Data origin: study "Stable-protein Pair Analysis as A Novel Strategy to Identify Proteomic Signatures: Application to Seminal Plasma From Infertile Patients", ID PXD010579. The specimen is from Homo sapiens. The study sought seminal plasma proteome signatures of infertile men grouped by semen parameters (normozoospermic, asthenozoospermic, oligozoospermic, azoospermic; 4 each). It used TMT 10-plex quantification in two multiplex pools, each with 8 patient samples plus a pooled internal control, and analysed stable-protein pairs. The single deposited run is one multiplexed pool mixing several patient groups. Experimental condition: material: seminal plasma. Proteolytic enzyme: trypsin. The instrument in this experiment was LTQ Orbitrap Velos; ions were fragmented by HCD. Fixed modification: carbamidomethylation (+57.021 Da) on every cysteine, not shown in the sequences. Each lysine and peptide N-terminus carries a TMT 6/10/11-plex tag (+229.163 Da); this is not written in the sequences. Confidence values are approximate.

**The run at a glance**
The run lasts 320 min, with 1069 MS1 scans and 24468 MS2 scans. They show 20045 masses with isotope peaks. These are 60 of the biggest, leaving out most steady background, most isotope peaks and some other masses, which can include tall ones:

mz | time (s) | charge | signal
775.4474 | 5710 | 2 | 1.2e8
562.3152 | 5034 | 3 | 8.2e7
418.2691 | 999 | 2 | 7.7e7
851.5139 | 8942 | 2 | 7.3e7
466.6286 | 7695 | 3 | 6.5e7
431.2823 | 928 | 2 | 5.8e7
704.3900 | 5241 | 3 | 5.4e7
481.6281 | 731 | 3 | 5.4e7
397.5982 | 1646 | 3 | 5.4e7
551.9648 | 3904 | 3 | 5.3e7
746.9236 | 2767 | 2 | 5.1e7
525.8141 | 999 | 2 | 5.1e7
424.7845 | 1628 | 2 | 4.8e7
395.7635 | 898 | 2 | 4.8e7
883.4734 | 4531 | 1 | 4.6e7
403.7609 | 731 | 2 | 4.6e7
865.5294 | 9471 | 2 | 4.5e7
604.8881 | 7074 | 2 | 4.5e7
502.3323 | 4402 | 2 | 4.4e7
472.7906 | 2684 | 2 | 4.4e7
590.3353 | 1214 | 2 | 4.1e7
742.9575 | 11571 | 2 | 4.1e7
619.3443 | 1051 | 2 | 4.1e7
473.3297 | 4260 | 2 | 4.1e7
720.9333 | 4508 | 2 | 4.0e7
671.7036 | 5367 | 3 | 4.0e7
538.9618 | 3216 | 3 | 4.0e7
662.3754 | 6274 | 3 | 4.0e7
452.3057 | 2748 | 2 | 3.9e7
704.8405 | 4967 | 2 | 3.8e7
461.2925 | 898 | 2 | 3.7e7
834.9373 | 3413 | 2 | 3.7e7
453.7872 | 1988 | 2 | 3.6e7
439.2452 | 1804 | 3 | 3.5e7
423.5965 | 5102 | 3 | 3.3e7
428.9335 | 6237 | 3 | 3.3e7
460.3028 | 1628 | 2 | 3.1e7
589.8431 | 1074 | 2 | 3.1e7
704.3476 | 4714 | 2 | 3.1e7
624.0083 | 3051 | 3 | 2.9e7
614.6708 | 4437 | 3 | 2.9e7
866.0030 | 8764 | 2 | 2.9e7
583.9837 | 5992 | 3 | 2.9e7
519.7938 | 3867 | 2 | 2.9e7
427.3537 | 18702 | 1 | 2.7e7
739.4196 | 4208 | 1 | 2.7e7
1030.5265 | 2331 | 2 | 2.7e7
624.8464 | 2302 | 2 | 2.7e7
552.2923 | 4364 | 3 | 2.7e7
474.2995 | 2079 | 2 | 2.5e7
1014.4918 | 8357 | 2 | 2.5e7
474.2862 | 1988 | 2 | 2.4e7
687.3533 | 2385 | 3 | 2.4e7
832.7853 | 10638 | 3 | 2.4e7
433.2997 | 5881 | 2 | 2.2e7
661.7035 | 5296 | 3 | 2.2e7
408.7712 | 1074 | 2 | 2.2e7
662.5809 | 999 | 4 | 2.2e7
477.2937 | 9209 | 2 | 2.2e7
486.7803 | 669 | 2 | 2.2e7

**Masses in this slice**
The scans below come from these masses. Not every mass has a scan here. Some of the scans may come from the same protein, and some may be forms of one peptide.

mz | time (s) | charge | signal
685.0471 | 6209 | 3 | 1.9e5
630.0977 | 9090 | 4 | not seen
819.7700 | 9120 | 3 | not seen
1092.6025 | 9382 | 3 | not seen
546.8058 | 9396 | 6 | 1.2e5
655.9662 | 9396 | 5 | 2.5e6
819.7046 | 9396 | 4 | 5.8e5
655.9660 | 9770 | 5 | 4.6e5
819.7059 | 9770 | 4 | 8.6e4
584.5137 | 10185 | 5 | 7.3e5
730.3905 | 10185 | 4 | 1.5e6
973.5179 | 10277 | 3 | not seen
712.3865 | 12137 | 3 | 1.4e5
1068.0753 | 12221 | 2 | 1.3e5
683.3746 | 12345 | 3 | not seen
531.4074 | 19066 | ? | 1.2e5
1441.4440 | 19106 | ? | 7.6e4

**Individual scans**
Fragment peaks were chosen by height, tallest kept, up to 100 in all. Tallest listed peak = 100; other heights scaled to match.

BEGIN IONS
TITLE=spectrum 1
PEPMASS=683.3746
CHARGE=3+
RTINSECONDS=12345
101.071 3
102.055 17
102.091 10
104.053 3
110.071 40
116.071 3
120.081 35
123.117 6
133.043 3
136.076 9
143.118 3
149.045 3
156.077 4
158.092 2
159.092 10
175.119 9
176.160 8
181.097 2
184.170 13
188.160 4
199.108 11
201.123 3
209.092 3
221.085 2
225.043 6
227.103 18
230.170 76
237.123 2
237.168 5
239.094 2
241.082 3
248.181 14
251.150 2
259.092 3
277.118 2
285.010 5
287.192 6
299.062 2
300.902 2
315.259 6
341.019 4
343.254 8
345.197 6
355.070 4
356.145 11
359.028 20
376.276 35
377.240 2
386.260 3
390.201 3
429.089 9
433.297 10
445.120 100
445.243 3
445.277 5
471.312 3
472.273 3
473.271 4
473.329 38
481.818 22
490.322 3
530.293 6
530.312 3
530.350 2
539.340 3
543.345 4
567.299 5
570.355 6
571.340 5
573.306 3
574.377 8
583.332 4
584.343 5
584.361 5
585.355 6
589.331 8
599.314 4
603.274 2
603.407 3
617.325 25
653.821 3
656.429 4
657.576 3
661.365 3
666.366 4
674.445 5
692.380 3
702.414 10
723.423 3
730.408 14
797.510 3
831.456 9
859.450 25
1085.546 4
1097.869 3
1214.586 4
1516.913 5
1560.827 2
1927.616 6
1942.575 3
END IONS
Peaks accounted for: 376.28 is y1, 473.33 is y2, 237.17 is y2^2, 574.38 is y3, 287.19 is b1, 473.27 is b2, 530.29 is b3, 617.33 is b4, 730.41 is b5, 859.45 is b6, 1085.55 is b8, 1214.59 is b9, 599.31 is b4-H2O, 445.28 is a2, 589.33 is a4, 702.41 is a5, 831.46 is a6, 356.15 is internal EPE, 390.20 is internal EFL, 102.06 is immonium E, 120.08 is immonium F, 159.09 is immonium W, 230.17 is intact tag
Candidates, best first:
#1 GWGSIEPEEFLTPK | 99%

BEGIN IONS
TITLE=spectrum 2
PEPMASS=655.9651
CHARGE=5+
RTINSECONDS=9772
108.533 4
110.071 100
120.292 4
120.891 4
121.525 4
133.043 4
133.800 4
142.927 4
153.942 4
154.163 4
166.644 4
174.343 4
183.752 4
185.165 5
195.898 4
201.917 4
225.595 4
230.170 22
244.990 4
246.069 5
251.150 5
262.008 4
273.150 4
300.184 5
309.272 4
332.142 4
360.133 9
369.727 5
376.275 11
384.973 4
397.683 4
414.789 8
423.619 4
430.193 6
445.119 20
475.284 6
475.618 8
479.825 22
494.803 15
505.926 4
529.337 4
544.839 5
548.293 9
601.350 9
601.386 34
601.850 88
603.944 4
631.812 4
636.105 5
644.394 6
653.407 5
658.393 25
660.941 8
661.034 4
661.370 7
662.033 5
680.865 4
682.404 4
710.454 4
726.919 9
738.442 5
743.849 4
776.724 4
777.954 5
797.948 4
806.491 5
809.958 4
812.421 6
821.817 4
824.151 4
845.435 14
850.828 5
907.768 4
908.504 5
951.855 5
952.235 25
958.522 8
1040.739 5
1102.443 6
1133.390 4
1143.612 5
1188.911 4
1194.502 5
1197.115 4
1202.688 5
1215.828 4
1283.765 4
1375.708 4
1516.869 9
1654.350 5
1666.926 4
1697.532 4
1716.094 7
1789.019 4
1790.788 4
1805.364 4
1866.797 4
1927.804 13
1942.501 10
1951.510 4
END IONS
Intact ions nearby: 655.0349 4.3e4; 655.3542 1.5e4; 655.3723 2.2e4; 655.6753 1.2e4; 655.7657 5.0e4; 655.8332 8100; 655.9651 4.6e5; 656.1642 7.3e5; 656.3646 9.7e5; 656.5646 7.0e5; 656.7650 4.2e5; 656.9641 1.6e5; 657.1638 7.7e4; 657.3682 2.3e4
Peaks accounted for: 376.28 is y1, 601.39 is y3, 738.44 is y4, 369.73 is y4^2, 414.79 is b3^2, 494.80 is b4^2, 1202.69 is b6, 601.85 is b6^2, 658.39 is b7^2, 726.92 is b8^2, 661.03 is b13^3, 360.13 is internal CAQ, 430.19 is internal ISND, 110.07 is immonium H, 133.04 is immonium C(cam), 230.17 is intact tag, 661.37 is b13^3 13C
Candidates, best first:
#1 KLQCVDLHVISNDVCAQVHPQK | 90%

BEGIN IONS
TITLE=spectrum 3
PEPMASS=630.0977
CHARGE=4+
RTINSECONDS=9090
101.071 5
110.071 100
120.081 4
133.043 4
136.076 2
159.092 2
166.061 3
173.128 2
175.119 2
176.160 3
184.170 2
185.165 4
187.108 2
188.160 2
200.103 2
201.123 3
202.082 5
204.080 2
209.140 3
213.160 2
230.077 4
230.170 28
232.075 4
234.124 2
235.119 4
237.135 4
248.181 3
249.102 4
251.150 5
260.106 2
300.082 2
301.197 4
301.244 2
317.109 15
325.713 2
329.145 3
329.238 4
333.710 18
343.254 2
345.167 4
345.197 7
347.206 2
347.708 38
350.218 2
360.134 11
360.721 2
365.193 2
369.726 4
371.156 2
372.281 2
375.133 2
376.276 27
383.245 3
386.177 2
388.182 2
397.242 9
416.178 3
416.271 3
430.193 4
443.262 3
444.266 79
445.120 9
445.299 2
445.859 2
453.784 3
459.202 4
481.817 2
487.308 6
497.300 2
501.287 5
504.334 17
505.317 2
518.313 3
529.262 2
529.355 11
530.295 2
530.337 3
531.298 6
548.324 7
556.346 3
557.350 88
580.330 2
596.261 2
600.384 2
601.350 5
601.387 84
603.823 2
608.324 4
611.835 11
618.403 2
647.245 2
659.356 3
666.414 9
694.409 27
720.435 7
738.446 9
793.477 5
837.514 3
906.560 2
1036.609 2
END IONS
Relative to scan 2, the neutral mass is about 758.43 Da lighter. The peaks in common include scan 2's y1, y3, y4 and y4^2. Moved by the same mass, divided by the ion's charge: that scan's b6 to 444.27 (b2 here), b8^2 to 347.71 (b4^2 here).
Peaks accounted for: 376.28 is y1, 504.33 is y2, 601.39 is y3, 301.20 is y3^2, 738.45 is y4, 369.73 is y4^2, 837.51 is y5, 1036.61 is y7, 329.24 is b1, 444.27 is b2, 557.35 is b3, 694.41 is b4, 347.71 is b4^2, 793.48 is b5, 397.24 is b5^2, 906.56 is b6, 453.78 is b6^2, 497.30 is b7^2, 611.84 is b9^2, 487.31 is y2-NH3, 720.44 is y4-H2O, 301.24 is a1, 416.27 is a2, 529.36 is a3, 666.41 is a4, 173.13 is internal IS-CO, 185.17 is internal VI-CO, 200.10 is internal AQ, 201.12 is internal IS, 202.08 is internal SN, 204.08 is internal CA-CO, 209.14 is internal HV-CO, 213.16 is internal VI, 230.08 is internal ND, 232.08 is internal CA, 235.12 is internal HP, 237.14 is internal HV, 251.15 is internal LH, 260.11 is internal VC, 317.11 is internal SND, 329.15 is internal NDV, 350.22 is internal LHV, 360.13 is internal CAQ, 365.19 is internal QVH, 375.13 is internal DVC, 416.18 is internal SNDV, 430.19 is internal ISND, 459.20 is internal VCAQ, 101.07 is immonium Q, 110.07 is immonium H, 133.04 is immonium C(cam), 230.17 is intact tag
Candidates, best first:
#1 VDLHVISNDVCAQVHPQK | 99%

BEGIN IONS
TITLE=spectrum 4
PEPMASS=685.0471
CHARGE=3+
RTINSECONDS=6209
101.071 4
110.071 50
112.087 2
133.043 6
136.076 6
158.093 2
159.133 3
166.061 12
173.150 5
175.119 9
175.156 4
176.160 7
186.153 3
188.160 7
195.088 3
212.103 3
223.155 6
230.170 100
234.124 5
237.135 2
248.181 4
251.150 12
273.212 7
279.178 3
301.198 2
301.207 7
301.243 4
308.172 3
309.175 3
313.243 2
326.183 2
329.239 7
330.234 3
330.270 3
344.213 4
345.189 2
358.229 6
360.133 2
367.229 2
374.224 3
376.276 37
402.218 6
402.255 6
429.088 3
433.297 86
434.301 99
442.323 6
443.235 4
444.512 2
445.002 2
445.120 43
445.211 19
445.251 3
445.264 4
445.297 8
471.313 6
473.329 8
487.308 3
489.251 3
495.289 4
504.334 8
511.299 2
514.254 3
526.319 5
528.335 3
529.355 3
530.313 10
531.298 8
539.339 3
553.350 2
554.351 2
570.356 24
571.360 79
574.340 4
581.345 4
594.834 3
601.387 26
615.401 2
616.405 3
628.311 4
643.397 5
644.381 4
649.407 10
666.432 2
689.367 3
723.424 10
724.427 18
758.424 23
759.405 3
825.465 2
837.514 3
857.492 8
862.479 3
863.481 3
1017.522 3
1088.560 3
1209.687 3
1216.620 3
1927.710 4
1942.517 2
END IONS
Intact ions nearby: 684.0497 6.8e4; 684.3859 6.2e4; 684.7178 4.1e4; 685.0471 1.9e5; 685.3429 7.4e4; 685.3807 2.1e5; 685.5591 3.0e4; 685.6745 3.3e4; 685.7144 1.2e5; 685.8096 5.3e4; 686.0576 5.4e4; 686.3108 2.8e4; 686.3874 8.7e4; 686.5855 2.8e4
Compared with scan 3, this peptide measures about 464.24 Da lighter. Recurring here: scan 3's b1, y1, y2, y3, y3^2 and y5. Shifted by that mass: scan 3's b6 to 442.32 (b2 here).
Peaks accounted for: 376.28 is y1, 504.33 is y2, 601.39 is y3, 301.20 is y3^2, 837.51 is y5, 329.24 is b1, 442.32 is b2, 529.36 is b3, 643.40 is b4, 758.42 is b5, 857.49 is b6, 1017.52 is b7, 1088.56 is b8, 1216.62 is b9, 487.31 is y2-NH3, 301.24 is a1, 615.40 is a4, 101.07 is immonium Q, 110.07 is immonium H, 133.04 is immonium C(cam), 230.17 is intact tag
Candidates, best first:
#1 VISNDVCAQVHPQK | 99%

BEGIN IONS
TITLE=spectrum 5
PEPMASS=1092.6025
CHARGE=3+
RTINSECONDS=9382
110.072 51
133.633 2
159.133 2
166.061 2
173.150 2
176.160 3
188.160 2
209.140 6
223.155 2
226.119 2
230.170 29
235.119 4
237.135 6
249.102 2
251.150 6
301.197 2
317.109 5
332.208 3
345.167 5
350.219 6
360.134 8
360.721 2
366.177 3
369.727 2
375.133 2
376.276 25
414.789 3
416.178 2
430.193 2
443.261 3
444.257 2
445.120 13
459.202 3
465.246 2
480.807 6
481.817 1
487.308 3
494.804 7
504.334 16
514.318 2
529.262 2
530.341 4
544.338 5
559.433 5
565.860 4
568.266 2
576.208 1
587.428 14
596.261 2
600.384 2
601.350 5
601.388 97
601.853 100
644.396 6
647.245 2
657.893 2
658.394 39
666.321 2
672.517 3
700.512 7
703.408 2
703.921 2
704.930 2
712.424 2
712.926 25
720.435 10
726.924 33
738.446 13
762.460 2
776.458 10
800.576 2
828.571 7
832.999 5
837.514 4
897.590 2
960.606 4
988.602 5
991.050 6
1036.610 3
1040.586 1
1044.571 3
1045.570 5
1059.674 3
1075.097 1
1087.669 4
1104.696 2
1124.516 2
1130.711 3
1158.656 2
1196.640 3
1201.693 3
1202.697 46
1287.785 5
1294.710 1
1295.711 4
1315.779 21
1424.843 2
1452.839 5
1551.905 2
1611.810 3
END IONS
The same neutral mass as scan 2, at another charge, but 6 min earlier. Shared peaks include that scan's b6, b6^2, b7^2, b8^2, y1, y3, y4 and y4^2.
Peaks accounted for: 376.28 is y1, 504.33 is y2, 601.39 is y3, 301.20 is y3^2, 738.45 is y4, 369.73 is y4^2, 837.51 is y5, 1036.61 is y7, 1196.64 is y8, 1295.71 is y9, 1611.81 is y12, 587.43 is b1, 700.51 is b2, 828.57 is b3, 414.79 is b3^2, 988.60 is b4, 494.80 is b4^2, 1087.67 is b5, 544.34 is b5^2, 1202.70 is b6, 601.85 is b6^2, 1315.78 is b7, 658.39 is b7^2, 1452.84 is b8, 726.92 is b8^2, 1551.91 is b9, 776.46 is b9^2, 833.00 is b10^2, 991.05 is b13^2, 1040.59 is b14^2, 487.31 is y2-NH3, 720.44 is y4-H2O, 559.43 is a1, 672.52 is a2, 800.58 is a3, 960.61 is a4, 1059.67 is a5, 1287.79 is a7, 1424.84 is a8, 209.14 is internal HV-CO, 223.16 is internal LH-CO, 226.12 is internal PQ, 235.12 is internal HP, 237.14 is internal HV, 251.15 is internal LH, 317.11 is internal SND, 350.22 is internal LHV, 360.13 is internal CAQ, 366.18 is internal DLH, 375.13 is internal CVD, 416.18 is internal SNDV, 430.19 is internal ISND, 459.20 is internal VCAQ, 465.25 is internal VDLH, 110.07 is immonium H, 230.17 is intact tag
Candidates, best first:
#1 KLQCVDLHVISNDVCAQVHPQK | 99%

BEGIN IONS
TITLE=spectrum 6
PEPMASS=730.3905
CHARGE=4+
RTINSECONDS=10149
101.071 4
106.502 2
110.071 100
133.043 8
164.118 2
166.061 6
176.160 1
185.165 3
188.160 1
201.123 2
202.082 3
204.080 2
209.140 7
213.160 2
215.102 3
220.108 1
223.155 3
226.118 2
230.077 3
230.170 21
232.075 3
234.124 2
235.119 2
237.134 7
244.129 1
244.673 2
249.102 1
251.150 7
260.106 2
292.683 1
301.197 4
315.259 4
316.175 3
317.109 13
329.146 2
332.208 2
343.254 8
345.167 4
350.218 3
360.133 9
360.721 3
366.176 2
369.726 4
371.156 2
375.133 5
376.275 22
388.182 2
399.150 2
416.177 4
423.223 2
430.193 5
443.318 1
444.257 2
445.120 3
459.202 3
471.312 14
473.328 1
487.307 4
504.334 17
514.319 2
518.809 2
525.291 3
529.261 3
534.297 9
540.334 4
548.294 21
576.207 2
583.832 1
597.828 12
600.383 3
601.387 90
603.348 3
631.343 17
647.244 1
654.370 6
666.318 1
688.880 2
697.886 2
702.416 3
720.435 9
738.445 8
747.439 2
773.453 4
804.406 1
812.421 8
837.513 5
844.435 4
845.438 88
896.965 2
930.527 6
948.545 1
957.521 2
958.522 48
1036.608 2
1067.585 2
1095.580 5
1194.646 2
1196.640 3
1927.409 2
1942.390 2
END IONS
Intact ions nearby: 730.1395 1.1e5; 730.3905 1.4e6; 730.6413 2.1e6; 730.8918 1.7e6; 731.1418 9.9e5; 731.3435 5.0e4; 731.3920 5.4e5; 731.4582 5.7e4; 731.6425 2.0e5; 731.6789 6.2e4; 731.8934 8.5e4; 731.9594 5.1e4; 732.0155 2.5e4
Against scan 5, this peptide measures about 357.25 Da lighter. Shared peaks include scan 5's y2, y3, y3^2, y4, y4^2, y5, y7 and y8. Shifted by that mass: that scan's b2 to 343.25 (b1 here), b3 to 471.31 (b2 here), b4 to 631.34 (b3 here), b6 to 845.44 (b5 here), b7 to 958.52 (b6 here).
Peaks accounted for: 376.28 is y1, 504.33 is y2, 601.39 is y3, 301.20 is y3^2, 738.45 is y4, 369.73 is y4^2, 837.51 is y5, 1036.61 is y7, 518.81 is y7^2, 1196.64 is y8, 343.25 is b1, 471.31 is b2, 631.34 is b3, 845.44 is b5, 958.52 is b6, 1095.58 is b7, 548.29 is b7^2, 1194.65 is b8, 597.83 is b8^2, 654.37 is b9^2, 697.89 is b10^2, 812.42 is b12^2, 487.31 is y2-NH3, 292.68 is y3-NH3^2, 720.44 is y4-H2O, 948.55 is y6-NH3, 688.88 is b10-H2O^2, 315.26 is a1, 443.32 is a2, 603.35 is a3, 930.53 is a6, 1067.59 is a7, 185.17 is internal VI-CO, 201.12 is internal IS, 202.08 is internal SN, 204.08 is internal CA-CO, 209.14 is internal HV-CO, 213.16 is internal VI, 215.10 is internal VD, 223.16 is internal LH-CO, 226.12 is internal PQ, 230.08 is internal ND, 232.08 is internal CA, 235.12 is internal HP, 237.13 is internal HV, 251.15 is internal LH, 260.11 is internal CV, 317.11 is internal SND, 329.15 is internal NDV, 350.22 is internal LHV, 360.13 is internal CAQ, 366.18 is internal DLH, 375.13 is internal CVD, 416.18 is internal SNDV, 430.19 is internal ISND, 459.20 is internal VCAQ, 101.07 is immonium Q, 110.07 is immonium H, 133.04 is immonium C(cam), 230.17 is intact tag
Candidates, best first:
#1 LQCVDLHVISNDVCAQVHPQK | 99%

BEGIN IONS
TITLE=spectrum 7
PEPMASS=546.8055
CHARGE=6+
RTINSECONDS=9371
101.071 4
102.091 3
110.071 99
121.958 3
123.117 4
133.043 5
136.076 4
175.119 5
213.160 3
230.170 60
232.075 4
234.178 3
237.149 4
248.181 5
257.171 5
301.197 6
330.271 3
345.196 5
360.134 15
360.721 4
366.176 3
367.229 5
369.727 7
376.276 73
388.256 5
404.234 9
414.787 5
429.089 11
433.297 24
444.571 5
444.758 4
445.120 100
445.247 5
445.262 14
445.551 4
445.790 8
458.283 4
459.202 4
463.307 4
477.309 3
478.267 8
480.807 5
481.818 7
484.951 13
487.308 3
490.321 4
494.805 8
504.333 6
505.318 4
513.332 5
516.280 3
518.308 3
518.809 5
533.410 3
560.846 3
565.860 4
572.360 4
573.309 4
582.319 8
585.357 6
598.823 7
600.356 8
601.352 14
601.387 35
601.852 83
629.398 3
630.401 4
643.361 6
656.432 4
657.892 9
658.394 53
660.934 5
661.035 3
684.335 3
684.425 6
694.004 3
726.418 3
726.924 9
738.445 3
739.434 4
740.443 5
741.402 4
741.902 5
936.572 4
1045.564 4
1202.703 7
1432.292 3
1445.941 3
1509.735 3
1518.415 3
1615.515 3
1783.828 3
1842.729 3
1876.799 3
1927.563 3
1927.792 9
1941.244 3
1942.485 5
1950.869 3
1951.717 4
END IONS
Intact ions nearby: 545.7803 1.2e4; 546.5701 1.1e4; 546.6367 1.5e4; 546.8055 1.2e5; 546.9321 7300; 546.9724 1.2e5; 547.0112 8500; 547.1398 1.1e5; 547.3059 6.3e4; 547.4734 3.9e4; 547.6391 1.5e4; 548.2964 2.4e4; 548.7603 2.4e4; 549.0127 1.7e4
The same neutral mass as scan 2, at another charge, but 7 min earlier. The peaks in common include scan 2's b6^2, b7^2, b8^2, b13^3, y1, y3, y4 and y4^2.
Peaks accounted for: 376.28 is y1, 504.33 is y2, 601.39 is y3, 301.20 is y3^2, 738.45 is y4, 369.73 is y4^2, 518.81 is y7^2, 598.82 is y8^2, 414.79 is b3^2, 494.81 is b4^2, 1202.70 is b6, 601.85 is b6^2, 658.39 is b7^2, 726.92 is b8^2, 484.95 is b8^3, 661.04 is b13^3, 487.31 is y2-NH3, 213.16 is internal VI, 232.08 is internal CA, 360.13 is internal CAQ, 366.18 is internal DLH, 459.20 is internal VCAQ, 101.07 is immonium Q, 110.07 is immonium H, 133.04 is immonium C(cam), 230.17 is intact tag
Candidates, best first:
#1 KLQCVDLHVISNDVCAQVHPQK | 99%

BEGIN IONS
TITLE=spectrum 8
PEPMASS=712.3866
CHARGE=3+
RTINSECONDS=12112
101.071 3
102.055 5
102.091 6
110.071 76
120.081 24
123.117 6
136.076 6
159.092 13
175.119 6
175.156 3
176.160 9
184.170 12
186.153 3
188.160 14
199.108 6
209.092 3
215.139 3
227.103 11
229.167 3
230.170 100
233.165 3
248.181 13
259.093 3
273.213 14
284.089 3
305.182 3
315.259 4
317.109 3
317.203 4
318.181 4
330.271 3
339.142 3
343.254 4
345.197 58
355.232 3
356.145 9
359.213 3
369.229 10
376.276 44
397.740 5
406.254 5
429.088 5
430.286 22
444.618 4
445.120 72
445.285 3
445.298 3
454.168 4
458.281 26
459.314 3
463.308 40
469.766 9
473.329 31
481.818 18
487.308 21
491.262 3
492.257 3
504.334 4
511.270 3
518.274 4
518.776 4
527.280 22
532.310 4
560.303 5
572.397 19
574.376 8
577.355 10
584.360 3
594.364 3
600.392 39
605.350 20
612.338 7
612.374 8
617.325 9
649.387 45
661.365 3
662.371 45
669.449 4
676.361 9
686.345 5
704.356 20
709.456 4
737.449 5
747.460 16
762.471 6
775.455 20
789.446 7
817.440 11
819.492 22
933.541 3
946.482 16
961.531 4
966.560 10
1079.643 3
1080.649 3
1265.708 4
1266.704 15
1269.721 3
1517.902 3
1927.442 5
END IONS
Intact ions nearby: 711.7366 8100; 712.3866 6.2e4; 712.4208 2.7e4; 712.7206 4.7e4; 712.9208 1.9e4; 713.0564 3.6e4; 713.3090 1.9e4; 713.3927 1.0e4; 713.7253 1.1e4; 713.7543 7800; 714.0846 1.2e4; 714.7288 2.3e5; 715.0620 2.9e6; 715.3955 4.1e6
Against scan 1, this peptide measures about 87.04 Da heavier. Recurring here: scan 1's y1, y2 and y3. Shifted by that mass: that scan's b2 to 560.30 (b3 here), b3 to 617.33 (b4 here), b4 to 704.36 (b5 here), b5 to 817.44 (b6 here), b6 to 946.48 (b7 here).
Peaks accounted for: 376.28 is y1, 473.33 is y2, 574.38 is y3, 317.20 is b1, 560.30 is b3, 617.33 is b4, 704.36 is b5, 817.44 is b6, 946.48 is b7, 669.45 is y4-H2O, 686.35 is b5-H2O, 532.31 is a3, 676.36 is a5, 789.45 is a6, 102.06 is immonium E, 120.08 is immonium F, 159.09 is immonium W, 230.17 is intact tag
Candidates, best first:
#1 SGWGSIEPEEFLTPK | 99%

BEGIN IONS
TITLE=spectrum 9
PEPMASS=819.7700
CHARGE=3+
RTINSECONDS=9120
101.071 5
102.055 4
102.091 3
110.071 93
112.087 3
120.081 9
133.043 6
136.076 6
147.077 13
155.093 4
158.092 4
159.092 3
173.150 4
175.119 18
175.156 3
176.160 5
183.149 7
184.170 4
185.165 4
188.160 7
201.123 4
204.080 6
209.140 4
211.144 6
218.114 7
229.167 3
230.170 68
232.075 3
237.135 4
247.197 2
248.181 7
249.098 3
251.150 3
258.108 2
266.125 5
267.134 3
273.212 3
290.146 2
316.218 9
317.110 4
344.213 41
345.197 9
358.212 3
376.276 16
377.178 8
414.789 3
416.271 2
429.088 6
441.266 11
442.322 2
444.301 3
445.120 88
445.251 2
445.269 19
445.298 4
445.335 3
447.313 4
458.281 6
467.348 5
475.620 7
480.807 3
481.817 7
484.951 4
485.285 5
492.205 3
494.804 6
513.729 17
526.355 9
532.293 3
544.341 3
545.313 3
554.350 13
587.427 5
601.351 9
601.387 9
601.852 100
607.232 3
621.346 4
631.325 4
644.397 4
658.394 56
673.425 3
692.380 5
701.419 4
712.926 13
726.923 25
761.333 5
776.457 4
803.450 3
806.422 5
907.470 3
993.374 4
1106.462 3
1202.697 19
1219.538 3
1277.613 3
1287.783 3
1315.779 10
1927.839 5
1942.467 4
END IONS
Compared with scan 5, this peptide measures about 818.50 Da lighter. Shared peaks include scan 5's b4^2, b5^2, b6, b6^2, b7, b7^2, b8^2 and b9^2. Moved by the same mass: scan 5's y7 to 218.11 (y2 here).
Peaks accounted for: 147.08 is y1, 218.11 is y2, 587.43 is b1, 414.79 is b3^2, 494.80 is b4^2, 544.34 is b5^2, 1202.70 is b6, 601.85 is b6^2, 1315.78 is b7, 658.39 is b7^2, 726.92 is b8^2, 776.46 is b9^2, 1287.78 is a7, 317.11 is internal SND, 101.07 is immonium Q, 110.07 is immonium H, 133.04 is immonium C(cam), 230.17 is intact tag
Candidates, best first:
#1 KLQCVDLHVISNDVCAQ | 99%

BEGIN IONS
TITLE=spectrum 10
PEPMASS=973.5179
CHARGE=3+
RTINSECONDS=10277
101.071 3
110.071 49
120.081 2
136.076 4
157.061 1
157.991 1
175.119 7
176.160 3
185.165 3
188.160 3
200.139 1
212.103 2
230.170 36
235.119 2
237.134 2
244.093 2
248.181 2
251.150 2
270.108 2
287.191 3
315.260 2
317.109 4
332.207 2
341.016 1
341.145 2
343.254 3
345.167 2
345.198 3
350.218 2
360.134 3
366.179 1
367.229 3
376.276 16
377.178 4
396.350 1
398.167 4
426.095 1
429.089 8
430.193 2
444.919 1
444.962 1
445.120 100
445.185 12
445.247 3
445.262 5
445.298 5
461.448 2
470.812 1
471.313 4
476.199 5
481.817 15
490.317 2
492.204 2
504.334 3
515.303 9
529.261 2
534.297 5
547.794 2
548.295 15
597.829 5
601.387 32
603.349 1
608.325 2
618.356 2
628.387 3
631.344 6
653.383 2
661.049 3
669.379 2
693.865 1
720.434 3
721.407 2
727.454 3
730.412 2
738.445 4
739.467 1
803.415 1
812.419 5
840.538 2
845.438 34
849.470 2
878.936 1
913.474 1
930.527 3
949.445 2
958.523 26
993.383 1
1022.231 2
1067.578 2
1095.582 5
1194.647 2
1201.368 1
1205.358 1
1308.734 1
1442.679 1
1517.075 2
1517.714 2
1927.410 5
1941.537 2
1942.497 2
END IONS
Same neutral mass as scan 6, at another charge, but 2 min later. Recurring here: that scan's b7^2, b8, b8^2, b12^2, y1, y2, y3 and y4.
Peaks accounted for: 376.28 is y1, 504.33 is y2, 601.39 is y3, 738.45 is y4, 343.25 is b1, 471.31 is b2, 631.34 is b3, 730.41 is b4, 845.44 is b5, 958.52 is b6, 1095.58 is b7, 548.30 is b7^2, 1194.65 is b8, 597.83 is b8^2, 812.42 is b12^2, 720.43 is y4-H2O, 803.42 is b12-H2O^2, 315.26 is a1, 603.35 is a3, 930.53 is a6, 317.11 is internal SND, 350.22 is internal LHV, 360.13 is internal CAQ, 366.18 is internal DLH, 430.19 is internal ISND, 101.07 is immonium Q, 110.07 is immonium H, 230.17 is intact tag
Candidates, best first:
#1 LQCVDLHVISNDVCAQVHPQK | 99%

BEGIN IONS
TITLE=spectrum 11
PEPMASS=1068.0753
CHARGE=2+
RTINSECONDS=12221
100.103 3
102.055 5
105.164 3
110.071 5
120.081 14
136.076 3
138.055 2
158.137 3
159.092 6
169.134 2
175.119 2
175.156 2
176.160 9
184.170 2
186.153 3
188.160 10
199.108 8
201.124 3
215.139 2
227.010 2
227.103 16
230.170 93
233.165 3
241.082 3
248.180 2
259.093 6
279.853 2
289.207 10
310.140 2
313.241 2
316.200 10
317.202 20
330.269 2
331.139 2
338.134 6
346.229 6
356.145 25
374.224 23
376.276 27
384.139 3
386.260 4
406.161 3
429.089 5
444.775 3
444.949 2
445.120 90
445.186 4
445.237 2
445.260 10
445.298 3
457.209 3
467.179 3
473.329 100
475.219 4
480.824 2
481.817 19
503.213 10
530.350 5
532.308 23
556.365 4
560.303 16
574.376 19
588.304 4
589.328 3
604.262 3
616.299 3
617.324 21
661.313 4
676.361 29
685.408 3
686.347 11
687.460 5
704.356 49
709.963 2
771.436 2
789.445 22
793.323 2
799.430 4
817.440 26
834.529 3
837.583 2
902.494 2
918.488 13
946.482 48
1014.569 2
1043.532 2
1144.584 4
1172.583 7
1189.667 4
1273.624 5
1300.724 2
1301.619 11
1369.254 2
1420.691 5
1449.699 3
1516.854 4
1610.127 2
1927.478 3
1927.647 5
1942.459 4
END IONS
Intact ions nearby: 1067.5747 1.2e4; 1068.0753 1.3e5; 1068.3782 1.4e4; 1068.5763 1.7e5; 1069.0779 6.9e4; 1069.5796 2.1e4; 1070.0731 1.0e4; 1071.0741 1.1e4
The same neutral mass as scan 8, in a different charge state, but 2 min later. The peaks in common include that scan's b3, b4, b5, b6, b7, y1, y2 and y3.
Peaks accounted for: 376.28 is y1, 473.33 is y2, 574.38 is y3, 687.46 is y4, 834.53 is y5, 1189.67 is y8, 317.20 is b1, 374.22 is b2, 560.30 is b3, 617.32 is b4, 704.36 is b5, 817.44 is b6, 946.48 is b7, 1043.53 is b8, 1172.58 is b9, 1301.62 is b10, 556.37 is y3-H2O, 686.35 is b5-H2O, 799.43 is b6-H2O, 289.21 is a1, 346.23 is a2, 532.31 is a3, 589.33 is a4, 676.36 is a5, 789.45 is a6, 918.49 is a7, 1144.58 is a9, 1273.62 is a10, 199.11 is internal TP, 201.12 is internal SI, 215.14 is internal LT, 227.10 is internal EP, 241.08 is internal EE-H2O, 259.09 is internal EE, 331.14 is internal WGS, 338.13 is internal EPE-H2O, 356.15 is internal EPE, 406.16 is internal EEF, 503.21 is internal PEEF, 616.30 is internal PEEFL, 102.06 is immonium E, 120.08 is immonium F, 159.09 is immonium W, 230.17 is intact tag
Candidates, best first:
#1 SGWGSIEPEEFLTPK | 99%

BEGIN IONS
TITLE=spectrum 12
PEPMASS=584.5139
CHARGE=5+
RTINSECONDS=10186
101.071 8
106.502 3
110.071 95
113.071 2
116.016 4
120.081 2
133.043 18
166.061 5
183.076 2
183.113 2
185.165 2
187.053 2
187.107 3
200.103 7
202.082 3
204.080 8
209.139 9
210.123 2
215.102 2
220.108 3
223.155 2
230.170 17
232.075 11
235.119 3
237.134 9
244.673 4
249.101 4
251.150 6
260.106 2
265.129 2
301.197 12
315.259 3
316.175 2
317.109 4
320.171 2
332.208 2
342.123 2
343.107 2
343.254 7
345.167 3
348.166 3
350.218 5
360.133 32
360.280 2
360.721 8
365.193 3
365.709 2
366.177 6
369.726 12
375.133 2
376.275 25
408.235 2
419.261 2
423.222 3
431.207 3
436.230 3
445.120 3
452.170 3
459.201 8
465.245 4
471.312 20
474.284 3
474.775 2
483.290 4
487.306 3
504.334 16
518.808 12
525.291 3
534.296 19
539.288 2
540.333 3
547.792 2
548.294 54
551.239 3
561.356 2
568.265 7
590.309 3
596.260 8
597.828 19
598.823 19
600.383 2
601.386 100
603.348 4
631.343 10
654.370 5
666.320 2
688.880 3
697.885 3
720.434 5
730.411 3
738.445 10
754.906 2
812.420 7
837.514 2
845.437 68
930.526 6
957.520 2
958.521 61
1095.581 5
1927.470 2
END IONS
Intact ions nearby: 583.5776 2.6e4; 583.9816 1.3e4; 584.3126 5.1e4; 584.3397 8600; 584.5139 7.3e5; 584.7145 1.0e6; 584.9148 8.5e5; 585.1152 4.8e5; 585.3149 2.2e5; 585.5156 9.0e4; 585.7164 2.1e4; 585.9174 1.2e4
The same neutral mass as scan 6, in a different charge state. Shared peaks include that scan's y1, y2, y3, y3^2, y4, y4^2, y5 and y7^2.
Peaks accounted for: 376.28 is y1, 504.33 is y2, 601.39 is y3, 301.20 is y3^2, 738.45 is y4, 369.73 is y4^2, 837.51 is y5, 419.26 is y5^2, 483.29 is y6^2, 518.81 is y7^2, 598.82 is y8^2, 343.25 is b1, 471.31 is b2, 631.34 is b3, 730.41 is b4, 845.44 is b5, 958.52 is b6, 1095.58 is b7, 548.29 is b7^2, 597.83 is b8^2, 654.37 is b9^2, 697.89 is b10^2, 754.91 is b11^2, 812.42 is b12^2, 487.31 is y2-NH3, 720.43 is y4-H2O, 474.78 is y6-NH3^2, 590.31 is y8-NH3^2, 539.29 is b7-H2O^2, 688.88 is b10-H2O^2, 315.26 is a1, 603.35 is a3, 930.53 is a6, 187.11 is internal VD-CO, 200.10 is internal AQ, 202.08 is internal SN, 204.08 is internal CA-CO, 209.14 is internal HV-CO, 215.10 is internal VD, 223.16 is internal LH-CO, 232.08 is internal CA, 235.12 is internal HP, 237.13 is internal HV, 251.15 is internal LH, 260.11 is internal CV, 317.11 is internal SND, 350.22 is internal LHV, 360.13 is internal CAQ, 365.19 is internal QVH, 366.18 is internal DLH, 375.13 is internal CVD, 436.23 is internal AQVH, 459.20 is internal VCAQ, 465.25 is internal VDLH, 101.07 is immonium Q, 110.07 is immonium H, 133.04 is immonium C(cam), 230.17 is intact tag
Candidates, best first:
#1 LQCVDLHVISNDVCAQVHPQK | 99%

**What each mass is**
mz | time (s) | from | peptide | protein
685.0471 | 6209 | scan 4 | VISNDVCAQVHPQK | KLK3
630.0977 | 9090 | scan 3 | VDLHVISNDVCAQVHPQK | KLK3
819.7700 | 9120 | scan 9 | KLQCVDLHVISNDVCAQ | KLK3
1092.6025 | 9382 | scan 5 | KLQCVDLHVISNDVCAQVHPQK | KLK3
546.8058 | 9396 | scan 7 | KLQCVDLHVISNDVCAQVHPQK | KLK3
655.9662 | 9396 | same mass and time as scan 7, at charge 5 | KLQCVDLHVISNDVCAQVHPQK | KLK3
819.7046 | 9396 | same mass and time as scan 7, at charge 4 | KLQCVDLHVISNDVCAQVHPQK | KLK3
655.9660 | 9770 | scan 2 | KLQCVDLHVISNDVCAQVHPQK | KLK3
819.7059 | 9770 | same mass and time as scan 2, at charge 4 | KLQCVDLHVISNDVCAQVHPQK | KLK3
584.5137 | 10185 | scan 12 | LQCVDLHVISNDVCAQVHPQK | KLK3
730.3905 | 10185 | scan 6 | LQCVDLHVISNDVCAQVHPQK | KLK3
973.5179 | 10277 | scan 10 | LQCVDLHVISNDVCAQVHPQK | KLK3
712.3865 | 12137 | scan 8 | SGWGSIEPEEFLTPK | KLK3
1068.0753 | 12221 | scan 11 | SGWGSIEPEEFLTPK | KLK3
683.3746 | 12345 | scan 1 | GWGSIEPEEFLTPK | KLK3
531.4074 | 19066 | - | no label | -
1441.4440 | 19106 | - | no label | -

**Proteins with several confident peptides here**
- Scans 1, 2, 3, 4, 5, 6, 7, 8, 9, 10, 11 and 12: 7 peptides of Prostate-specific antigen (KLK3, P07288). These scans cover residues 155-191 of its 261 residues.